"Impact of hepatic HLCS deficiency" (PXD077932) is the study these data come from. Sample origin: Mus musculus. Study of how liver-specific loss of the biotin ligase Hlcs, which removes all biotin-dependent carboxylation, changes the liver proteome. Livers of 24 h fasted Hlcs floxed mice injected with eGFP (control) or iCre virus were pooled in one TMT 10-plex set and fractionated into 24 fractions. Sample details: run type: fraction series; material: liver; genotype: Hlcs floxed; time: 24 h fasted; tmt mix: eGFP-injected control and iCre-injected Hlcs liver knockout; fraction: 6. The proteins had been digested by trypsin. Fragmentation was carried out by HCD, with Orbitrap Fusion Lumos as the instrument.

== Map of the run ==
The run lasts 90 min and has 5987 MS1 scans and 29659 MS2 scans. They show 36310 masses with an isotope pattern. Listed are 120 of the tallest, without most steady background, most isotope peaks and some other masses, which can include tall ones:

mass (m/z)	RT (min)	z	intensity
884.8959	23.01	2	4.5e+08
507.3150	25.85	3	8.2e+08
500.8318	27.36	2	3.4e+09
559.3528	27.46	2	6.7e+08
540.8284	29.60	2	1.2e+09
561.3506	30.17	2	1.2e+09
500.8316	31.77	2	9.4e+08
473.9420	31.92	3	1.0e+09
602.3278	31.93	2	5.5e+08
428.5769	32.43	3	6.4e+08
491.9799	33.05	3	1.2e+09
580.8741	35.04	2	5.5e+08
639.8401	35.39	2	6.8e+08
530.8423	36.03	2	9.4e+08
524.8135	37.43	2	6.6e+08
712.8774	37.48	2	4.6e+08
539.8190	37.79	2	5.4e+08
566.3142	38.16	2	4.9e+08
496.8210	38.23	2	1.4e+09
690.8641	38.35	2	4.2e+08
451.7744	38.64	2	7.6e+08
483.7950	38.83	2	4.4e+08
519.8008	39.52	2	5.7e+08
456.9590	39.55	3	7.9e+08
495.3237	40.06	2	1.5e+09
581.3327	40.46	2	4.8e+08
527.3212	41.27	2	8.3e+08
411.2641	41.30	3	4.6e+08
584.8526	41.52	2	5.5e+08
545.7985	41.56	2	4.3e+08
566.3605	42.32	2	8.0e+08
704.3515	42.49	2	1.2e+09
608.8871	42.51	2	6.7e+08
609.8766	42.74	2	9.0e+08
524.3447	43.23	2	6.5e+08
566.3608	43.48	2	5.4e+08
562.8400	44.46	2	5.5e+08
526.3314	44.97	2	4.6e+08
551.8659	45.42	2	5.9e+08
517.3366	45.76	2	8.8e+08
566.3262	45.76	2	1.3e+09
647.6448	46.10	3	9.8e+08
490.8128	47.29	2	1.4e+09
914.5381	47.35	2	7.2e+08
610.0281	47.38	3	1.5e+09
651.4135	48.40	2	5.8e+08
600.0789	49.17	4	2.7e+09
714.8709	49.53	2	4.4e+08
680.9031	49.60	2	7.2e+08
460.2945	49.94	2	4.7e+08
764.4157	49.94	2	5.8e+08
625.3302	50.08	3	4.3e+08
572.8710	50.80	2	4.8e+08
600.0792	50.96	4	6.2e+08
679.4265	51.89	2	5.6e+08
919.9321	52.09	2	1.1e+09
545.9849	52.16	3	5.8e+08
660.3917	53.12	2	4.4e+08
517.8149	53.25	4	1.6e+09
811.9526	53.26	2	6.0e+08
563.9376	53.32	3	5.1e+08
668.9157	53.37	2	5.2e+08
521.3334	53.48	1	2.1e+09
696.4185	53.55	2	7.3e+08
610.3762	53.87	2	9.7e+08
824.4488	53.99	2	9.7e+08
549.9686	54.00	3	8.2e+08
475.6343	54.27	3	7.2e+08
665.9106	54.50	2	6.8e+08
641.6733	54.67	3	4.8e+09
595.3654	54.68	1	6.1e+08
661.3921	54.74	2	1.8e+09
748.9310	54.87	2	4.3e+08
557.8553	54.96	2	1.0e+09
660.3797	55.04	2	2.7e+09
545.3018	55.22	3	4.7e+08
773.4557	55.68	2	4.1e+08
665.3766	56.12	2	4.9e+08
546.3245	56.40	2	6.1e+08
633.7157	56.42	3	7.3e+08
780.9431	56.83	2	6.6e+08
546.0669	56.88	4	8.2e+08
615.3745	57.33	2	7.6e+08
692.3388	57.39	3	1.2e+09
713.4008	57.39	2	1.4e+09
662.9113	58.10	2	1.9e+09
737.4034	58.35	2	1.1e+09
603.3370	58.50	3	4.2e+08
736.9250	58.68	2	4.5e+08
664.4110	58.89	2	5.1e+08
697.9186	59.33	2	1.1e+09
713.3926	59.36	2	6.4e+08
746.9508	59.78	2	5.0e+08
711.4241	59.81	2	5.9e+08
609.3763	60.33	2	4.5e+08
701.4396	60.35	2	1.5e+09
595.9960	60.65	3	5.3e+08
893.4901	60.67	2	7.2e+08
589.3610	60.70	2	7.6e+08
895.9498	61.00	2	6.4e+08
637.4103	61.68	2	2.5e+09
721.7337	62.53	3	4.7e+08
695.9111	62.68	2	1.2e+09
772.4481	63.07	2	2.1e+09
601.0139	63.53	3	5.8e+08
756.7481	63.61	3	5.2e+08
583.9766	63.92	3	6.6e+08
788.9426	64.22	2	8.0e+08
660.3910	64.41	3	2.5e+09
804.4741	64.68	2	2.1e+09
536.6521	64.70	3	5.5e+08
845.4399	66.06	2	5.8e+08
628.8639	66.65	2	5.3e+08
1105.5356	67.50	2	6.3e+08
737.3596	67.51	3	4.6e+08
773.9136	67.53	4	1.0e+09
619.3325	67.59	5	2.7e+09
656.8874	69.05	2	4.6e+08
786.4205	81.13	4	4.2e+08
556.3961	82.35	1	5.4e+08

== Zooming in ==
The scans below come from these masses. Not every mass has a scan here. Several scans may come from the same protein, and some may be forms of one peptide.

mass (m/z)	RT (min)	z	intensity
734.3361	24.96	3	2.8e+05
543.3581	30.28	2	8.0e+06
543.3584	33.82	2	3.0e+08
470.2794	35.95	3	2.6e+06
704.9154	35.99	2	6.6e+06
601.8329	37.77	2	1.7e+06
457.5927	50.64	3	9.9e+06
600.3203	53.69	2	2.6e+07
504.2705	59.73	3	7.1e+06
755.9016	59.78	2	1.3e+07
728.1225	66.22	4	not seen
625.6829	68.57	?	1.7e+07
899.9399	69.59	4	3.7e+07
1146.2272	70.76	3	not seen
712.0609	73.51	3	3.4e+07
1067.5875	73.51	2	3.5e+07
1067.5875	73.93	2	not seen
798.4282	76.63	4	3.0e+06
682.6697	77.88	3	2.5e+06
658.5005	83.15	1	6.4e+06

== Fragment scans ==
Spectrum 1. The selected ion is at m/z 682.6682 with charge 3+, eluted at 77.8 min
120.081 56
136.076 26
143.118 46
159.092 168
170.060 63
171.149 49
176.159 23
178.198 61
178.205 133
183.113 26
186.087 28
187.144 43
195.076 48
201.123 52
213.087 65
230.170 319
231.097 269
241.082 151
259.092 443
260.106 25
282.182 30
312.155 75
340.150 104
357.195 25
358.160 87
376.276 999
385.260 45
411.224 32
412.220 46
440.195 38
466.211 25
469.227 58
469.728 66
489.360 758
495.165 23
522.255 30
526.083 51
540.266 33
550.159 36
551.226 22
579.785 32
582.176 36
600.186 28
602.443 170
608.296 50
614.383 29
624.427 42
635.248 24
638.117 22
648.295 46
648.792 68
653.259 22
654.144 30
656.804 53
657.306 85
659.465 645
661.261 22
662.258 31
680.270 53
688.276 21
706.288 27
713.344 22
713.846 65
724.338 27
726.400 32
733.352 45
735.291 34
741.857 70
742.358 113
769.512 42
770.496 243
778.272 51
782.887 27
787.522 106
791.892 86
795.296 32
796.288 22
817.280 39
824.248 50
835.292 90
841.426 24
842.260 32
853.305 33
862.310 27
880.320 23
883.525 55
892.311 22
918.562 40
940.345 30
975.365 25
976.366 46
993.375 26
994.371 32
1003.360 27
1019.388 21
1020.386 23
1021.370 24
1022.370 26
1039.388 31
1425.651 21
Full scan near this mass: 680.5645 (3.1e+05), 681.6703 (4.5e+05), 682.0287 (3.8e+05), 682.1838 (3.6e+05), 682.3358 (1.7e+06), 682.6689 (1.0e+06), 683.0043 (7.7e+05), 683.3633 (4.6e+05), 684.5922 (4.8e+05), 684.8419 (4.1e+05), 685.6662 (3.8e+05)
Fragment ions: -
Peptide call: unidentified

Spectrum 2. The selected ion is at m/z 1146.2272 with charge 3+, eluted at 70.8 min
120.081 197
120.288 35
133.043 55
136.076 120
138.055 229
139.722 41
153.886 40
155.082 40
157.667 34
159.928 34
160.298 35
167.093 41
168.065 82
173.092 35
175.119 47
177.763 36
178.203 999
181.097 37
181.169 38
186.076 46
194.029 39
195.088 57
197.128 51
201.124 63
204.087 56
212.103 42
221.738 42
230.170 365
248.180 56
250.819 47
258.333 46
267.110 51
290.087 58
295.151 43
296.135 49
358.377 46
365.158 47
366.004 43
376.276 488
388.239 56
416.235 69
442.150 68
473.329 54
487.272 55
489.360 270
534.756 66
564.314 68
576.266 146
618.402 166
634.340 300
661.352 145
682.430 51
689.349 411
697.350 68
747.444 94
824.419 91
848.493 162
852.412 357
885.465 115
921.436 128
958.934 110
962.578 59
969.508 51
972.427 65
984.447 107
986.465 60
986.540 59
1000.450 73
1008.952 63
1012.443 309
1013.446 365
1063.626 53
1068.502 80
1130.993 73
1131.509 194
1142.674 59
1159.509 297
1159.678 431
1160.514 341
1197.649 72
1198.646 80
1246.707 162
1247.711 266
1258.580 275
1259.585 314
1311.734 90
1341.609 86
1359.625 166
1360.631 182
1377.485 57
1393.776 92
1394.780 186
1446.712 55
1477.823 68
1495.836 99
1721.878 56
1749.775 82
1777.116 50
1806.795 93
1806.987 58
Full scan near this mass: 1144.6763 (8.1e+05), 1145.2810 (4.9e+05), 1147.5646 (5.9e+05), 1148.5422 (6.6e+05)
Fragment ions: y1 at 376.276 | y2 at 489.360 | y3 at 618.402 | y4 at 747.444 | y5 at 848.493 | y8 at 1159.678 | y9 at 1246.707 | y10 at 1393.776 | b2 at 416.235 | b3 at 576.266 | b4 at 689.349 | b5 at 852.412 | b6 at 1012.443 | b7 at 1159.509 | b8 at 1258.580 | b9 at 1359.625 | b9-H2O at 1341.609 | a2 at 388.239 | a4 at 661.352 | a5 at 824.419 | a6 at 984.447 | a7 at 1131.509 | int. GHT at 296.135 | imm. F at 120.081 | imm. C(cam) at 133.043 | imm. Y at 136.076 | whole tag at 230.170 | b6 isotope at 1013.446 | b7 isotope at 1160.514 | y9 isotope at 1247.711 | b8 isotope at 1259.585 | b9 isotope at 1360.631 | y10 isotope at 1394.780
Peptide call: [TMT6plex]-GEC[Carbamidomethyl]LYC[Carbamidomethyl]FVTLC[Carbamidomethyl]DGHTFSPTLTEELK[TMT6plex] with an M+1 precursor
Confidence: 99%
Source protein: Acetyl-coenzyme A synthetase, cytoplasmic (Acss2, Q9QXG4)

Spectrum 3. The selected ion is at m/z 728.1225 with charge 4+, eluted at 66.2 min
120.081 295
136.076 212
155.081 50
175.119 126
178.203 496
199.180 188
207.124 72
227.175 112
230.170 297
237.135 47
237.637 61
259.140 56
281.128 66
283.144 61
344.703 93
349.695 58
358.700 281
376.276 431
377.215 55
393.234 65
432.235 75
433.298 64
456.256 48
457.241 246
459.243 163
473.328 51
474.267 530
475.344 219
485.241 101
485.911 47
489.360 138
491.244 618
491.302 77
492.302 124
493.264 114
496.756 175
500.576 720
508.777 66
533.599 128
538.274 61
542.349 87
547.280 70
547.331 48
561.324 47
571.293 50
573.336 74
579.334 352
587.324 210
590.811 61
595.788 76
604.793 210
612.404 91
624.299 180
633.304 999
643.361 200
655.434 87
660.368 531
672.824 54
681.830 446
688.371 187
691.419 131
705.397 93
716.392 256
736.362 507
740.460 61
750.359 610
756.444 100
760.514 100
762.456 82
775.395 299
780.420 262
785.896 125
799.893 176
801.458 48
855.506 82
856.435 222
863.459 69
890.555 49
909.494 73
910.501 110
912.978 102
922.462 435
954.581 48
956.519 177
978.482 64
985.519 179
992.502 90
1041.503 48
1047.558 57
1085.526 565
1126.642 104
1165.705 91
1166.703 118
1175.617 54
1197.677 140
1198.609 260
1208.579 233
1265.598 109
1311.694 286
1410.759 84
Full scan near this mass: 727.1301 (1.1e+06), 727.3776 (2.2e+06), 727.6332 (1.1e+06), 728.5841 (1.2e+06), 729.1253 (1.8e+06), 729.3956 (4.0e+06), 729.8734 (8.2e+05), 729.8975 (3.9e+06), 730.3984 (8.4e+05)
Fragment ions: y1 at 175.119 | y3 at 377.215 | y4 at 474.267 | y4++ at 237.637 | y5 at 573.336 | y6 at 660.368 | y7 at 775.395 | y8 at 922.462 | y9 at 1085.526 | y10 at 1198.609 | y11 at 1311.694 | y12 at 1410.759 | b1 at 393.234 | b2 at 492.302 | b3 at 579.334 | b4 at 716.392 | b4++ at 358.700 | b5 at 863.459 | b5++ at 432.235 | b6 at 992.502 | b6++ at 496.756 | b7++ at 547.280 | b8 at 1208.579 | b8++ at 604.793 | b9 at 1265.598 | b9++ at 633.304 | b10++ at 681.830 | b11++ at 750.359 | b11+++ at 500.576 | b12++ at 799.893 | b12+++ at 533.599 | b13++ at 856.435 | b13+++ at 571.293 | b14++ at 912.978 | y2-NH3 at 259.140 | y4-H2O at 456.256 | y4-NH3 at 457.241 | b3-H2O at 561.324 | b4-H2O++ at 349.695 | b7-H2O++ at 538.274 | b8-H2O++ at 595.788 | b9-H2O++ at 624.299 | b10-H2O++ at 672.824 | int. GP at 155.081 | int. LL-CO at 199.180 | int. LL at 227.175 | int. HV at 237.135 | imm. F at 120.081 | imm. Y at 136.076 | whole tag at 230.170
Peptide call: [TMT6plex]-YVSHFETDGPHVLLYFDSVPTTR
Confidence: 99%
Source protein: Complement C4-A (C4a, A0AAQ4VMX2) (or a close relative)

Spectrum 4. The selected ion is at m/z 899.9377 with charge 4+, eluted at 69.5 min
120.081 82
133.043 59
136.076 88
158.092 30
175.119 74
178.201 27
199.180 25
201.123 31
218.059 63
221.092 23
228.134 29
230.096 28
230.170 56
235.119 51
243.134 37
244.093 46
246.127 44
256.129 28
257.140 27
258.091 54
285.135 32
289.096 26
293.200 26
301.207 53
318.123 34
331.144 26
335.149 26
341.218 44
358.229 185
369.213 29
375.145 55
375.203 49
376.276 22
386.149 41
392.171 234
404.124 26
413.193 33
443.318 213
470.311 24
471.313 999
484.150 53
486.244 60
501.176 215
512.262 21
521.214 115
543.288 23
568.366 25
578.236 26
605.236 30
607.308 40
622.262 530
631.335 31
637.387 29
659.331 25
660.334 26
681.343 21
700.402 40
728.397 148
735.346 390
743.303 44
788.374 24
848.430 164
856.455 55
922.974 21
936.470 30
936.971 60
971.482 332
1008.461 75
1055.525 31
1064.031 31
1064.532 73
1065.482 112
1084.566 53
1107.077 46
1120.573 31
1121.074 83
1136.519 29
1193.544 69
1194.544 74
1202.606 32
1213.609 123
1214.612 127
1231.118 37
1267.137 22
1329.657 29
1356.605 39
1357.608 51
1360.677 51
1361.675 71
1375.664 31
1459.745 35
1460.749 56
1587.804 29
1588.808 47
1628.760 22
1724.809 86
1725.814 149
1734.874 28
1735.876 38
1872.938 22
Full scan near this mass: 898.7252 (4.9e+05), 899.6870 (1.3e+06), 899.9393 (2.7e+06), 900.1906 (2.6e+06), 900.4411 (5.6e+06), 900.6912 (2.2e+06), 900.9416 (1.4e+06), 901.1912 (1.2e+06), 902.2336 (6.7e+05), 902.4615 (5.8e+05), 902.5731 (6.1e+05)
Fragment ions: y1 at 175.119 | y2 at 335.149 | y3 at 392.171 | y4 at 521.214 | y5 at 622.262 | y6 at 735.346 | y7 at 848.430 | y8 at 1008.461 | y9 at 1065.482 | y10 at 1136.519 | y11 at 1193.544 | y12 at 1356.605 | y16 at 1724.809 | b1 at 301.207 | b2 at 358.229 | b3 at 471.313 | b4 at 568.366 | b5 at 728.397 | b6 at 856.455 | b7 at 971.482 | b8 at 1084.566 | b9 at 1213.609 | b10 at 1360.677 | b11 at 1459.745 | b12 at 1587.804 | b13 at 1734.874 | b14++ at 936.470 | b17++ at 1064.031 | b18++ at 1120.573 | y1-NH3 at 158.092 | y2-NH3 at 318.123 | y3-NH3 at 375.145 | y5-NH3 at 605.236 | b17-NH3++ at 1055.525 | a3 at 443.318 | a5 at 700.402 | int. GC[Carbamidomethyl] at 218.059 | int. YG at 221.092 | int. VQ at 228.134 | int. PC[Carbamidomethyl]-CO at 230.096 | int. HP at 235.119 | int. LE at 243.134 | int. QD at 244.093 | int. PTG at 256.129 | int. FH-CO at 257.140 | int. PC[Carbamidomethyl] at 258.091 | int. FH at 285.135 | int. C[Carbamidomethyl]Q at 289.096 | int. GC[Carbamidomethyl]L at 331.144 | int. PTGI at 369.213 | int. FVQ at 375.203 | int. PC[Carbamidomethyl]Q at 386.149 | int. C[Carbamidomethyl]QD at 404.124 | int. QFH at 413.193 | int. PC[Carbamidomethyl]QD at 501.176 | int. VQFH at 512.262 | int. PC[Carbamidomethyl]QDLE at 743.303 | imm. F at 120.081 | imm. C(cam) at 133.043 | imm. Y at 136.076 | whole tag at 230.170 | b14++ isotope at 936.971 | b17++ isotope at 1064.532 | b18++ isotope at 1121.074 | y11 isotope at 1194.544 | b9 isotope at 1214.612 | y12 isotope at 1357.608 | b10 isotope at 1361.675 | b11 isotope at 1460.749 | b12 isotope at 1588.808 | y16 isotope at 1725.814 | b13 isotope at 1735.876
Peptide call: [TMT6plex]-AGLPC[Carbamidomethyl]QDLEFVQFHPTGIYGAGC[Carbamidomethyl]LITEGC[Carbamidomethyl]R with an M+1 precursor
Confidence: 90%
Source protein: Succinate dehydrogenase [ubiquinone] flavoprotein subunit, mitochondrial (Sdha, Q8K2B3)

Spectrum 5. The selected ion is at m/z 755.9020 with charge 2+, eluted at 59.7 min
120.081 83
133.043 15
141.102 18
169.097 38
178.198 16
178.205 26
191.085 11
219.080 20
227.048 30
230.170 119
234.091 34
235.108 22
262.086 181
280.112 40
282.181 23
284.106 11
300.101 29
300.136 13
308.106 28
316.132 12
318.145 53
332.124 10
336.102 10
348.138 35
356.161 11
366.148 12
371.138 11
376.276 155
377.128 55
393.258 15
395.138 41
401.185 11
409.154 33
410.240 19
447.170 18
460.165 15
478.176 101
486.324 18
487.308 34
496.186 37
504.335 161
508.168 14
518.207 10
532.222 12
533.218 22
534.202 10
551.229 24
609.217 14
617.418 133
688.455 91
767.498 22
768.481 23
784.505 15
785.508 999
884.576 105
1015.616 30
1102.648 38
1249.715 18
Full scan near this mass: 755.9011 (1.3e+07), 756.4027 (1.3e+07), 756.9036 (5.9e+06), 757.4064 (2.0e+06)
Fragment ions: y1 at 376.276 | y2 at 504.335 | y3 at 617.418 | y4 at 688.455 | y5 at 785.508 | y5++ at 393.258 | y6 at 884.576 | y7 at 1015.616 | y8 at 1102.648 | y9 at 1249.715 | b2 at 262.086 | b3 at 409.154 | b4 at 496.186 | y2-H2O at 486.324 | y2-NH3 at 487.308 | y5-NH3 at 768.481 | b4-H2O at 478.176 | b5-H2O at 609.217 | a2 at 234.091 | int. PA-CO at 141.102 | int. PA at 169.097 | int. SM-CO at 191.085 | int. SM at 219.080 | int. FS at 235.108 | int. C[Carbamidomethyl]F-CO at 280.112 | int. PAL at 282.181 | int. SMV-H2O at 300.136 | int. C[Carbamidomethyl]F at 308.106 | int. SMV at 318.145 | int. FSM-H2O at 348.138 | int. FSM at 366.148 | int. C[Carbamidomethyl]FS-H2O at 377.128 | int. C[Carbamidomethyl]FS at 395.138 | int. PALQ at 410.240 | imm. F at 120.081 | imm. C(cam) at 133.043 | whole tag at 230.170
Peptide call: TC[Carbamidomethyl]FSMVPALQK[TMT6plex]
Confidence: 99%
Source protein: Isochorismatase domain-containing protein 2A (Isoc2a, P85094)

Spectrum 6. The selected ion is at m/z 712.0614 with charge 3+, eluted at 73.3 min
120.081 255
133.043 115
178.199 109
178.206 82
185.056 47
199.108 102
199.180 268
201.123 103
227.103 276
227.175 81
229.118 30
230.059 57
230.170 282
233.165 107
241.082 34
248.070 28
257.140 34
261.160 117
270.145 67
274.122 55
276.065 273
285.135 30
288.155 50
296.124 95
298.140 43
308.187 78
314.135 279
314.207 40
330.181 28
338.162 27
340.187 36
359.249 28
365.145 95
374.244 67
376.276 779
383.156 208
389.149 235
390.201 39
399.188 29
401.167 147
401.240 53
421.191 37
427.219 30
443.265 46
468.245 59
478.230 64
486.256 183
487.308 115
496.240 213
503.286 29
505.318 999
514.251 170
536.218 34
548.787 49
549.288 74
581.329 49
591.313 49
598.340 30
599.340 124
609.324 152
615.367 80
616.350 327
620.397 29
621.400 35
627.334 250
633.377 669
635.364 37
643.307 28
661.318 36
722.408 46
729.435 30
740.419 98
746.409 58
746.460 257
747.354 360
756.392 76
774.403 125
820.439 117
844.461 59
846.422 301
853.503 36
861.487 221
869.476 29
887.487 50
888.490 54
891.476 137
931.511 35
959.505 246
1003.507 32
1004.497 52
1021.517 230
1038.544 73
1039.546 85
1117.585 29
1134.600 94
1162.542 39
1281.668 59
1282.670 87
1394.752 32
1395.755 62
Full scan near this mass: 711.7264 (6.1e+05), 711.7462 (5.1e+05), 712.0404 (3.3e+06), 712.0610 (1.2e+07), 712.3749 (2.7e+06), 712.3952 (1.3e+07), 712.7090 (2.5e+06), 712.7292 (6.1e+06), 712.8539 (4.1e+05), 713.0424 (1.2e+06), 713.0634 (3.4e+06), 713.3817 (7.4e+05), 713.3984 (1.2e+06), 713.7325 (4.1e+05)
Fragment ions: y1 at 376.276 | y2 at 505.318 | y3 at 633.377 | y4 at 746.460 | y5 at 861.487 | y6 at 1021.517 | y7 at 1134.600 | y8 at 1281.668 | y9 at 1394.752 | b2 at 227.175 | b6 at 627.334 | b7 at 740.419 | b8 at 853.503 | y1-NH3 at 359.249 | y2-H2O at 487.308 | y3-H2O at 615.367 | y3-NH3 at 616.350 | y3-H2O++ at 308.187 | y4-NH3 at 729.435 | y5-NH3 at 844.461 | y6-H2O at 1003.507 | y6-NH3 at 1004.497 | y7-NH3 at 1117.585 | b6-H2O at 609.324 | b7-H2O at 722.408 | a2 at 199.180 | a6 at 599.340 | int. PE-CO at 199.108 | int. SI at 201.123 | int. PE at 227.103 | int. DL at 229.118 | int. LF-CO at 233.165 | int. C[Carbamidomethyl]D-CO at 248.070 | int. LF at 261.160 | int. SSI-H2O at 270.145 | int. LC[Carbamidomethyl] at 274.122 | int. C[Carbamidomethyl]D at 276.065 | int. SSI at 288.155 | int. PES-H2O at 296.124 | int. PES at 314.135 | int. SIL at 314.207 | int. LPE at 340.187 | int. ILF at 374.244 | int. LC[Carbamidomethyl]D at 389.149 | int. PESS at 401.167 | int. SSIL at 401.240 | int. FLC[Carbamidomethyl] at 421.191 | int. LPES at 427.219 | int. PESSI at 514.251 | int. FLC[Carbamidomethyl]D at 536.218 | imm. F at 120.081 | imm. C(cam) at 133.043 | whole tag at 230.170 | y8 isotope at 1282.670
Peptide call: ILPESSILFLC[Carbamidomethyl]DLQEK[TMT6plex]
Confidence: 99%
Source protein: Isochorismatase domain-containing protein 2A (Isoc2a, P85094)

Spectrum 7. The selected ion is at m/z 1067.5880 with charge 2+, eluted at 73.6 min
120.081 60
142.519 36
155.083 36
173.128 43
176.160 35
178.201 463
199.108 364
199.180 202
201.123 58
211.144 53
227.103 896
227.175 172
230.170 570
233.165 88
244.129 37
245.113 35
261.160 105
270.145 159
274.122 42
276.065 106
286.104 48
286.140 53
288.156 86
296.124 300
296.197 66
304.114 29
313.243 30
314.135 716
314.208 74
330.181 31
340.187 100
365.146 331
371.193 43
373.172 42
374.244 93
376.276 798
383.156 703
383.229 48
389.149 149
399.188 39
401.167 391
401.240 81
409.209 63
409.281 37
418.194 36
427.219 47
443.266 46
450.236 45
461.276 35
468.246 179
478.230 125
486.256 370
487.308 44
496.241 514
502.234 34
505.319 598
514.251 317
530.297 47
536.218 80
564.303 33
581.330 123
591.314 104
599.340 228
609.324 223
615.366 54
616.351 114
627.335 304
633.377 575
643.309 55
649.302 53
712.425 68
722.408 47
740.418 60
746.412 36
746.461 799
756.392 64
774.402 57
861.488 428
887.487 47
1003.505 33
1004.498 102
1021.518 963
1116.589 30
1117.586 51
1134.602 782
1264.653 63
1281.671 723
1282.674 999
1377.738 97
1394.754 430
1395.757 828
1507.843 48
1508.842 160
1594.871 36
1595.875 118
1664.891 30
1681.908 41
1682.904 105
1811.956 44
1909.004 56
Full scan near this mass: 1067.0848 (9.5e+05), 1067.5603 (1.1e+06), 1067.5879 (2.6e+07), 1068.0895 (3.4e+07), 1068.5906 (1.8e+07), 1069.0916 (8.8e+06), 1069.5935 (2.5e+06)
Same neutral mass as scan 6, at another charge and at about the same time. Recurring here: that scan's y2, y3, y4, y5, y6, y7, y8 and y9.
Fragment ions: y1 at 376.276 | y2 at 505.319 | y3 at 633.377 | y4 at 746.461 | y5 at 861.488 | y6 at 1021.518 | y7 at 1134.602 | y8 at 1281.671 | y9 at 1394.754 | y10 at 1507.843 | y11 at 1594.871 | y12 at 1681.908 | b2 at 227.175 | b6 at 627.335 | b7 at 740.418 | y2-H2O at 487.308 | y3-H2O at 615.366 | y3-NH3 at 616.351 | y6-H2O at 1003.505 | y6-NH3 at 1004.498 | y7-H2O at 1116.589 | y7-NH3 at 1117.586 | y8-NH3 at 1264.653 | y9-NH3 at 1377.738 | y12-NH3 at 1664.891 | b6-H2O at 609.324 | b7-H2O at 722.408 | a2 at 199.180 | a6 at 599.340 | a7 at 712.425 | int. SI-CO at 173.128 | int. PE-CO at 199.108 | int. SI at 201.123 | int. LP at 211.144 | int. PE at 227.103 | int. LF-CO at 233.165 | int. LF at 261.160 | int. SSI-H2O at 270.145 | int. LC[Carbamidomethyl] at 274.122 | int. C[Carbamidomethyl]D at 276.065 | int. ESS-H2O at 286.104 | int. SSI at 288.156 | int. PES-H2O at 296.124 | int. SIL-H2O at 296.197 | int. ESS at 304.114 | int. PES at 314.135 | int. SIL at 314.208 | int. LPE at 340.187 | int. LQE at 371.193 | int. ILF at 374.244 | int. LC[Carbamidomethyl]D at 389.149 | int. PESS at 401.167 | int. SSIL at 401.240 | int. LPES at 427.219 | int. SILF at 461.276 | int. LC[Carbamidomethyl]DL at 502.234 | int. PESSI at 514.251 | int. FLC[Carbamidomethyl]D at 536.218 | imm. F at 120.081 | whole tag at 230.170 | y8 isotope at 1282.674
Peptide call: ILPESSILFLC[Carbamidomethyl]DLQEK[TMT6plex]
Confidence: 99%
Source protein: Isochorismatase domain-containing protein 2A (Isoc2a, P85094)

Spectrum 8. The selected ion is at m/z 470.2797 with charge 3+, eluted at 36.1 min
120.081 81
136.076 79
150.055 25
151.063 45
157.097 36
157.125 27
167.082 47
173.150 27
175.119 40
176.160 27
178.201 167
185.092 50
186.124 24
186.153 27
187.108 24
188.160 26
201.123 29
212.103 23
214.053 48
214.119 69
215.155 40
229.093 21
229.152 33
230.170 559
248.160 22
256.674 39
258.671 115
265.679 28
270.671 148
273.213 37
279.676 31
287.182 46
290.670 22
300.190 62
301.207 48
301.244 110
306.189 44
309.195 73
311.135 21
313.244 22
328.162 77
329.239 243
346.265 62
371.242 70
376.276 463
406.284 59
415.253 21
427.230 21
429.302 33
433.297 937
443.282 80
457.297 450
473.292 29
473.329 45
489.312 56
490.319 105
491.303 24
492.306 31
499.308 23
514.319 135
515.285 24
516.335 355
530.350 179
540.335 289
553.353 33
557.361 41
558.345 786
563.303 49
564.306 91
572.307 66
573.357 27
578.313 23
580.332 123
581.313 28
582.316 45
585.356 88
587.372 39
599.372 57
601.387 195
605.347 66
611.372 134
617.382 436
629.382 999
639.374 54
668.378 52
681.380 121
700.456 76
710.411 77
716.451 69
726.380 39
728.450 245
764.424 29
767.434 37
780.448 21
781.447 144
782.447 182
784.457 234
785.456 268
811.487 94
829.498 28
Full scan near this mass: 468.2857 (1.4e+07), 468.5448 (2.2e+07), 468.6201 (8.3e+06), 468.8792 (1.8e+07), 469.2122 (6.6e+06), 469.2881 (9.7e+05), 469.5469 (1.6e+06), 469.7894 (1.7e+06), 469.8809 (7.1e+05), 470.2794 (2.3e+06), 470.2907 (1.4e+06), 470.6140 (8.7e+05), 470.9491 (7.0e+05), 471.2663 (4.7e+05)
Fragment ions: y1 at 376.276 | y2 at 433.297 | y3 at 580.332 | y3++ at 290.670 | y4 at 681.380 | y5 at 780.448 | b1 at 329.239 | b2 at 457.297 | b3 at 558.345 | b4 at 629.382 | b5 at 728.450 | b6 at 829.498 | y3-CH4SO at 516.335 | y3-NH3 at 563.303 | y3-CH4SO++ at 258.671 | y4-CH4SO at 617.382 | y5-CH4SO at 716.451 | b3-H2O at 540.335 | b4-H2O at 611.372 | b6-H2O at 811.487 | a1 at 301.244 | a2 at 429.302 | a3 at 530.350 | a4 at 601.387 | a5 at 700.456 | int. VT at 201.123 | whole tag at 230.170
Peptide call: [TMT6plex]-VQTAVTM[Oxidation]GK[TMT6plex]
Confidence: 99%
Source protein: Charged multivesicular body protein 1B1 (Chmp1b1, Q99LU0) (or a close relative)

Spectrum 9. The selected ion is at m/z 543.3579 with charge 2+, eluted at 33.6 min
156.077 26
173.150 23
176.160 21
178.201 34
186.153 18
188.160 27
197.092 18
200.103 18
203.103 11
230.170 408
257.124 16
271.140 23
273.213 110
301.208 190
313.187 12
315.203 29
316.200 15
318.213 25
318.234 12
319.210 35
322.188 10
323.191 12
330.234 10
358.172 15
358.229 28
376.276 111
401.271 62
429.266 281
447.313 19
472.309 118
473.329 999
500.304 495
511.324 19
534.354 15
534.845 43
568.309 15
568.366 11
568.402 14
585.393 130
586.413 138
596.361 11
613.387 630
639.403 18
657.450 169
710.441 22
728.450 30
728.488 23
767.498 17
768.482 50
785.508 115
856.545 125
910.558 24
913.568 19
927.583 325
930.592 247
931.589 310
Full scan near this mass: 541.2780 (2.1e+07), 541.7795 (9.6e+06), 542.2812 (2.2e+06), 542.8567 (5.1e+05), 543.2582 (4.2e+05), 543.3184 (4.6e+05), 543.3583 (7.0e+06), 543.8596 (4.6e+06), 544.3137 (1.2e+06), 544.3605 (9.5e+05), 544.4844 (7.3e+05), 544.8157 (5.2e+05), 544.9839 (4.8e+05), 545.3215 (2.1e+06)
Fragment ions: y1 at 376.276 | y2 at 473.329 | y3 at 586.413 | y4 at 657.450 | y5 at 728.488 | y6 at 785.508 | b1 at 301.208 | b2 at 358.229 | b3 at 429.266 | b4 at 500.304 | b5 at 613.387 | b6 at 710.441 | y3-H2O at 568.402 | y6-NH3 at 768.482 | a1 at 273.213 | a2 at 330.234 | a3 at 401.271 | a4 at 472.309 | a5 at 585.393 | precursor-H2O++ at 534.354 | precursor-NH3++ at 534.845 | int. GAA at 200.103 | int. GAAL at 313.187 | whole tag at 230.170
Peptide call: [TMT6plex]-AGAALPK[TMT6plex]
Confidence: 65%
Lower-ranked matches: [TMT6plex]-AGAAPLK[TMT6plex] (prob. 5%)
The order of two neighbouring residues is in doubt.

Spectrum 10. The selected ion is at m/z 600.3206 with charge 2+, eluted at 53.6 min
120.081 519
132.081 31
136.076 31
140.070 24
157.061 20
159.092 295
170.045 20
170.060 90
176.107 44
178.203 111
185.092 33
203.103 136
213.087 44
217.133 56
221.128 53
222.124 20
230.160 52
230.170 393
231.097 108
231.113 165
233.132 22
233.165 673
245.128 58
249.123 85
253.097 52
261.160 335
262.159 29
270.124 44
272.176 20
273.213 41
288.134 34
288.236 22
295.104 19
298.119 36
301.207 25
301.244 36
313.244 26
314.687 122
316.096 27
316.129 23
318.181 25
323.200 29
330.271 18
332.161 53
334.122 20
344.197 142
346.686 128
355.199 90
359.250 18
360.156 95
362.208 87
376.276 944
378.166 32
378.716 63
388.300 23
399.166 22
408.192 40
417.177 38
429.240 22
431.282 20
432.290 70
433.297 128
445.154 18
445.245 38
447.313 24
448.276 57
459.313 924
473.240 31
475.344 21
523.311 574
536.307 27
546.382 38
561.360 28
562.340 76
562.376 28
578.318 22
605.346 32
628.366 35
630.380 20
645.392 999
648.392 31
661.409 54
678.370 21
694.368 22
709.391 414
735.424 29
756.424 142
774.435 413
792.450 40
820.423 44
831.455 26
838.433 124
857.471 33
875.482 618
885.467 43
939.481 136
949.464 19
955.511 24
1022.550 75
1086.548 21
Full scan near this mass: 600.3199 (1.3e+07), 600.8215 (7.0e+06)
Fragment ions: y1 at 376.276 | y2 at 523.311 | y3 at 709.391 | y4 at 838.433 | y5 at 939.481 | y6 at 1086.548 | b2 at 261.160 | b3 at 362.208 | y1-NH3 at 359.250 | y2-CH4SO at 459.313 | y3-CH4SO at 645.392 | y4-CH4SO at 774.435 | y4-H2O at 820.423 | y5-CH4SO at 875.482 | y6-CH4SO at 1022.550 | b3-H2O at 344.197 | b4-H2O at 473.240 | a2 at 233.165 | int. FTE-H2O at 360.156 | int. FTE at 378.166 | int. TEW-H2O at 399.166 | int. TEW at 417.177 | imm. F at 120.081 | imm. W at 159.092 | whole tag at 230.170
Peptide call: IFTEWM[Oxidation]K[TMT6plex]
Confidence: 99%
Source protein: Acetyl-coenzyme A synthetase, cytoplasmic (Acss2, Q9QXG4)

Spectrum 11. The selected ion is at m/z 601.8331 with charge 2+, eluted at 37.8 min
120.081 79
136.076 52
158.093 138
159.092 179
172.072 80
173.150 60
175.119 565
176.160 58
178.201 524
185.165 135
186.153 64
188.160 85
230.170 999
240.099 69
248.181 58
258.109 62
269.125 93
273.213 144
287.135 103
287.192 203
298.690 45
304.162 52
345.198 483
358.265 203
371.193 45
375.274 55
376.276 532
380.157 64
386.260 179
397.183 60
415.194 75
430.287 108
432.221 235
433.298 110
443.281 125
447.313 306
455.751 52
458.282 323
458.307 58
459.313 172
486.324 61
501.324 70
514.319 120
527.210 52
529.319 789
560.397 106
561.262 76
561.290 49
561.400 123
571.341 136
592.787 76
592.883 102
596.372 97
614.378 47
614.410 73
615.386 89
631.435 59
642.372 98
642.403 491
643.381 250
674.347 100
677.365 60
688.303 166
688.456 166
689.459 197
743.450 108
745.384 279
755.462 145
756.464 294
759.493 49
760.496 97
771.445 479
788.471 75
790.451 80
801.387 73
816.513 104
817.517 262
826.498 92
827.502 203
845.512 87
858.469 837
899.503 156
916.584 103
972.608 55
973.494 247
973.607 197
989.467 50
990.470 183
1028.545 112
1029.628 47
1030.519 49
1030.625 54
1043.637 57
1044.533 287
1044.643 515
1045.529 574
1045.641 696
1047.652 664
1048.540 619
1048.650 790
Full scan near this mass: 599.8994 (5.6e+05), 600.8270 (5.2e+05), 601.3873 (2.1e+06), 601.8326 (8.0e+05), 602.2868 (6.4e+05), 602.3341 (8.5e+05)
Fragment ions: y1 at 175.119 | y2 at 304.162 | y3 at 432.221 | y4 at 561.262 | y5 at 674.347 | y6 at 745.384 | y7 at 858.469 | b1 at 345.198 | b2 at 458.282 | b3 at 529.319 | b4 at 642.403 | b5 at 771.445 | b6 at 899.503 | b7 at 1028.545 | y1-NH3 at 158.093 | y2-NH3 at 287.135 | y3-NH3 at 415.194 | a2 at 430.287 | a3 at 501.324 | a4 at 614.410 | a5 at 743.450 | int. IEQ at 371.193 | whole tag at 230.170
Peptide call: [TMT6plex]-DIAIEQER
Confidence: 99%
Source protein: Protein-tyrosine kinase 2-beta (Ptk2b, Q9QVP9)
Probable co-eluting peptide: [TMT6plex]-GVGAGAIAK[TMT6plex], 2+, precursor 601.39. Ions: y1 at 376.276 | b2 at 386.260 | b3 at 443.281 | y2 at 447.313 | b4 at 514.319 | y3 at 560.397 | b5 at 571.341 | y4 at 631.435 | y5 at 688.456 | b7 at 755.462 | y6 at 759.493 | y7 at 816.513 | b8 at 826.498

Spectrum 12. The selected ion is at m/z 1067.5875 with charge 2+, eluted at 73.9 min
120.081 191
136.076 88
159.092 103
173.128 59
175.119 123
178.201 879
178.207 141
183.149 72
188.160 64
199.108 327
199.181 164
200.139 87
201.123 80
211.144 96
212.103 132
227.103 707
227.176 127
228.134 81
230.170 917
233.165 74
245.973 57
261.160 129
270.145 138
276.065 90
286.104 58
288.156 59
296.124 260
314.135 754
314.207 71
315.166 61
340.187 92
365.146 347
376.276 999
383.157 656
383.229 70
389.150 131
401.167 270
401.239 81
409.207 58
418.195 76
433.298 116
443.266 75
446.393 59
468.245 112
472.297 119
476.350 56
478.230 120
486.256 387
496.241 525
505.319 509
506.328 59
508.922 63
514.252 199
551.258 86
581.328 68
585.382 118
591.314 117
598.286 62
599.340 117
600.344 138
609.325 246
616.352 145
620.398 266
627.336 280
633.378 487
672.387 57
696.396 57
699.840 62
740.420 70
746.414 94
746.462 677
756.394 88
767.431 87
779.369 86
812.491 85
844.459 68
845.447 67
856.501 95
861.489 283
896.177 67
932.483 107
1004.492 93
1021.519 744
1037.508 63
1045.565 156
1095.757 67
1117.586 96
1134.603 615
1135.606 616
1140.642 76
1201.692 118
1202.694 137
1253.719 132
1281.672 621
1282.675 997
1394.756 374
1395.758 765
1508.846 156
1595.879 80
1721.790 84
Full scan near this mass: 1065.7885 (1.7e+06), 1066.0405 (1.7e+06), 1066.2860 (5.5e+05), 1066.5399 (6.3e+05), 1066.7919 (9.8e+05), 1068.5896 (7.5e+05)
The same precursor as scan 7 and at about the same time. Shared peaks include scan 7's y2, y3, y4, y5, y6, y7, y8 and y9.
Fragment ions: y1 at 376.276 | y2 at 505.319 | y3 at 633.378 | y4 at 746.462 | y5 at 861.489 | y6 at 1021.519 | y7 at 1134.603 | y8 at 1281.672 | y9 at 1394.756 | b2 at 227.176 | b6 at 627.336 | b7 at 740.420 | y3-NH3 at 616.352 | y5-NH3 at 844.459 | y6-NH3 at 1004.492 | y7-NH3 at 1117.586 | b6-H2O at 609.325 | a2 at 199.181 | a6 at 599.340 | int. SSI-H2O at 270.145 | int. SSI at 288.156 | int. PES-H2O at 296.124 | int. PES at 314.135 | int. SIL at 314.207 | int. LPE at 340.187 | int. LC[Carbamidomethyl]D at 389.150 | int. PESS at 401.167 | int. SSIL at 401.239 | int. PESSI at 514.252 | imm. F at 120.081 | whole tag at 230.170 | y7 isotope at 1135.606
Peptide call: ILPESSILFLC[Carbamidomethyl]DLQEK[TMT6plex]
Confidence: 99%
Source protein: Isochorismatase domain-containing protein 2A (Isoc2a, P85094)

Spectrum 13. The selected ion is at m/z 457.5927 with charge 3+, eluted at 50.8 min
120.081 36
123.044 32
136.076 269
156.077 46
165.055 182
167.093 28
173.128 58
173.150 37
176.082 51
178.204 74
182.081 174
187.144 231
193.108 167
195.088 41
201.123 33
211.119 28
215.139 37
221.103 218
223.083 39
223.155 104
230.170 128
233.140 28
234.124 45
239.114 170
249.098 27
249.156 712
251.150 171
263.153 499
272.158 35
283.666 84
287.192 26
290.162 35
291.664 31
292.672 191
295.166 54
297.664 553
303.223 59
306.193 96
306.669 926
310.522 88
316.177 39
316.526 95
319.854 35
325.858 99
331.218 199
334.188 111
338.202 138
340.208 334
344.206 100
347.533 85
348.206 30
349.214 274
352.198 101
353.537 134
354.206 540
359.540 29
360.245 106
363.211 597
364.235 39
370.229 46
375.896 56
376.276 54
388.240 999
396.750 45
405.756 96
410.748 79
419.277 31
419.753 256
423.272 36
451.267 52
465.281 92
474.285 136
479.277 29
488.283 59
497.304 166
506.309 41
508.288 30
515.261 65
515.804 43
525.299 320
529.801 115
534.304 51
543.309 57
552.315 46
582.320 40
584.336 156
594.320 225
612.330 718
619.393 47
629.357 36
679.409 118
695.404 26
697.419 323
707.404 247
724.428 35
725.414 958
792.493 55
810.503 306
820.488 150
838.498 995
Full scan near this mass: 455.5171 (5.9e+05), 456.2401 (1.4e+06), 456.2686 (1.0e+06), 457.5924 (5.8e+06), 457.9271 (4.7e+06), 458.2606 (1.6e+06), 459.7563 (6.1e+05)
Fragment ions: y1 at 182.081 | y2 at 295.166 | b1 at 331.218 | b2 at 388.240 | b3 at 525.299 | b3++ at 263.153 | b4 at 612.330 | b4++ at 306.669 | b5 at 725.414 | b5++ at 363.211 | b6 at 838.498 | b6++ at 419.753 | b7++ at 488.283 | y4-H2O at 515.261 | b2-H2O at 370.229 | b4-H2O at 594.320 | b4-H2O++ at 297.664 | b5-H2O at 707.404 | b5-H2O++ at 354.206 | b6-H2O at 820.488 | b6-H2O++ at 410.748 | b7-H2O++ at 479.277 | b8-H2O++ at 529.801 | a1 at 303.223 | a2 at 360.245 | a3 at 497.304 | a4 at 584.336 | a5 at 697.419 | a6 at 810.503 | int. GH-CO at 167.093 | int. SL-CO at 173.128 | int. TL-CO at 187.144 | int. GH at 195.088 | int. SL at 201.123 | int. HT-CO at 211.119 | int. TL at 215.139 | int. HT-H2O at 221.103 | int. LH-CO at 223.155 | int. HT at 239.114 | int. LH at 251.150 | int. LHT-H2O at 334.188 | int. LHT at 352.198 | int. LLH at 364.235 | int. HSLL at 451.267 | int. LLHT at 465.281 | imm. Y at 136.076 | whole tag at 230.170
Peptide call: [TMT6plex]-TGHSLLHTLY
Confidence: 99%
Source protein: Succinate dehydrogenase [ubiquinone] flavoprotein subunit, mitochondrial (Sdha, Q8K2B3)

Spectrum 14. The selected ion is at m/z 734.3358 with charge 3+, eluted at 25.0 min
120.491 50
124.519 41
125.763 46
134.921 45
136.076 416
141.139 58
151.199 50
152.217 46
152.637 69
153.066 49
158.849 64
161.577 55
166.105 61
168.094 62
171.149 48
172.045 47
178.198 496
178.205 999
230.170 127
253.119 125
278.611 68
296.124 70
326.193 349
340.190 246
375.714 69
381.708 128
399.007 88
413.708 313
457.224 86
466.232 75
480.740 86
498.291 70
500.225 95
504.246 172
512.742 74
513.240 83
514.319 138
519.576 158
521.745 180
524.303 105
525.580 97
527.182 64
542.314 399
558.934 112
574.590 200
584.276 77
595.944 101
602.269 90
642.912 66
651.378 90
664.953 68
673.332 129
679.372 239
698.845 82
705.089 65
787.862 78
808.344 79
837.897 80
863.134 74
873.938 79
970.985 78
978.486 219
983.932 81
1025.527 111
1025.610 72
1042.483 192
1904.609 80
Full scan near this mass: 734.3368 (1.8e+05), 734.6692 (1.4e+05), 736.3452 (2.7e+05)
Fragment ions: y2 at 253.119 | b4 at 542.314 | b5 at 679.372 | b5++ at 340.190 | b6++ at 413.708 | b7++ at 457.224 | b8 at 1042.483 | b8++ at 521.745 | b13++ at 787.862 | b4-H2O at 524.303 | b8-CH4SO at 978.486 | b8-H2O++ at 512.742 | a4 at 514.319 | a5 at 651.378 | imm. Y at 136.076 | whole tag at 230.170 | b8-H2O++ isotope at 513.240
Peptide call: [TMT6plex]-GPGTHM[Oxidation]SEPPHSNM[Oxidation]QVYA
Confidence: 90%
Source protein: Neurogenic locus notch homolog protein 2 (Notch2, O35516)

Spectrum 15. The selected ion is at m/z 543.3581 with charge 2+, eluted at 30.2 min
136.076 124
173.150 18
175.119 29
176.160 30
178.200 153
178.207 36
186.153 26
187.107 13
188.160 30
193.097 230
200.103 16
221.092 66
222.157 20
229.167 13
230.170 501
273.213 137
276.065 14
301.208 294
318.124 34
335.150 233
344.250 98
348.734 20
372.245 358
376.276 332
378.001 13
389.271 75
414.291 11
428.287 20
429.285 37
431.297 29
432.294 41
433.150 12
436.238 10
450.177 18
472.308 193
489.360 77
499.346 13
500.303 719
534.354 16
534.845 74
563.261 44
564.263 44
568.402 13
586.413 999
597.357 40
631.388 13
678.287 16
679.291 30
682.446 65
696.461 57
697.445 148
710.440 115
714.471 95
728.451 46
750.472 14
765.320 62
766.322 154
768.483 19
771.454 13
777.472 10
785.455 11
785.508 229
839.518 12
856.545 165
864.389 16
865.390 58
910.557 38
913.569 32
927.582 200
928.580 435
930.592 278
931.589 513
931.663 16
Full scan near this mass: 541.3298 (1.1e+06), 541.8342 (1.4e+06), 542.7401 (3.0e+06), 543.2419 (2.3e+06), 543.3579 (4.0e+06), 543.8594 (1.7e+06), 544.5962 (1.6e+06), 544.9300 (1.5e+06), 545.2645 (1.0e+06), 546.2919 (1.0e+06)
Fragment ions: y1 at 376.276 | y2 at 489.360 | y3 at 586.413 | y5 at 714.471 | y6 at 785.508 | b1 at 301.208 | b2 at 372.245 | b4 at 500.303 | b5 at 597.357 | b6 at 710.440 | y3-H2O at 568.402 | y5-NH3 at 697.445 | y6-NH3 at 768.483 | a1 at 273.213 | a2 at 344.250 | a4 at 472.308 | a6 at 682.446 | precursor-H2O++ at 534.354 | precursor-NH3++ at 534.845 | int. AGA at 200.103 | whole tag at 230.170
Peptide call: [TMT6plex]-AAGAPLK[TMT6plex]
Confidence: 60%
Lower-ranked matches: [TMT6plex]-AGAAPLK[TMT6plex] (prob. 15%)
The order of two neighbouring residues is in doubt.

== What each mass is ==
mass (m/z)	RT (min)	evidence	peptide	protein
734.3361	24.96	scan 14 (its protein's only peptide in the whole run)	[TMT6plex]-GPGTHM[Oxidation]SEPPHSNM[Oxidation]QVYA	Notch2 (rests on one peptide)
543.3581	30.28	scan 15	[TMT6plex]-AAGAPLK[TMT6plex] (uncertain)	-
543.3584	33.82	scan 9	[TMT6plex]-AGAALPK[TMT6plex] (uncertain)	-
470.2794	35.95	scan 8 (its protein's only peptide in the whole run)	[TMT6plex]-VQTAVTM[Oxidation]GK[TMT6plex]	Chmp1b1 (or a close relative) (rests on one peptide)
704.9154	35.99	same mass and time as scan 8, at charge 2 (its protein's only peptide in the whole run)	[TMT6plex]-VQTAVTM[Oxidation]GK[TMT6plex]	Chmp1b1 (or a close relative) (rests on one peptide)
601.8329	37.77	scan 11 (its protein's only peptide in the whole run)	[TMT6plex]-DIAIEQER	Ptk2b (rests on one peptide)
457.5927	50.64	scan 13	[TMT6plex]-TGHSLLHTLY	Sdha
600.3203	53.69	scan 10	IFTEWM[Oxidation]K[TMT6plex]	Acss2
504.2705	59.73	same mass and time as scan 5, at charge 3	TC[Carbamidomethyl]FSMVPALQK[TMT6plex]	Isoc2a
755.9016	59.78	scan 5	TC[Carbamidomethyl]FSMVPALQK[TMT6plex]	Isoc2a
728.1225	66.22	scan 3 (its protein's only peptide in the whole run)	[TMT6plex]-YVSHFETDGPHVLLYFDSVPTTR	C4a (or a close relative) (rests on one peptide)
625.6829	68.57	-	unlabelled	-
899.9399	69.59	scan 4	[TMT6plex]-AGLPC[Carbamidomethyl]QDLEFVQFHPTGIYGAGC[Carbamidomethyl]LITEGC[Carbamidomethyl]R with an M+1 precursor	Sdha
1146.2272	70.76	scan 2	[TMT6plex]-GEC[Carbamidomethyl]LYC[Carbamidomethyl]FVTLC[Carbamidomethyl]DGHTFSPTLTEELK[TMT6plex] with an M+1 precursor	Acss2
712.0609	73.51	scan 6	ILPESSILFLC[Carbamidomethyl]DLQEK[TMT6plex]	Isoc2a
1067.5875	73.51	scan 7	ILPESSILFLC[Carbamidomethyl]DLQEK[TMT6plex]	Isoc2a
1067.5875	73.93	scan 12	ILPESSILFLC[Carbamidomethyl]DLQEK[TMT6plex]	Isoc2a
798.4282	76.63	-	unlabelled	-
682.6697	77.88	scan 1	unlabelled	-
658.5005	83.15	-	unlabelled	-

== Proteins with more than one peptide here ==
- Scans 2 and 10: 2 peptides of Acetyl-coenzyme A synthetase, cytoplasmic (Acss2, Q9QXG4). These scans cover residues 91-97 and 608-632 of its 701 residues.
- Scans 4 and 13: 2 peptides of Succinate dehydrogenase [ubiquinone] flavoprotein subunit, mitochondrial (Sdha, Q8K2B3). These scans cover residues 196-205 and 283-312 of its 664 residues.
- Scans 5, 6, 7 and 12: 2 peptides of Isochorismatase domain-containing protein 2A (Isoc2a, P85094). These scans cover residues 11-26 and 83-93 of its 206 residues.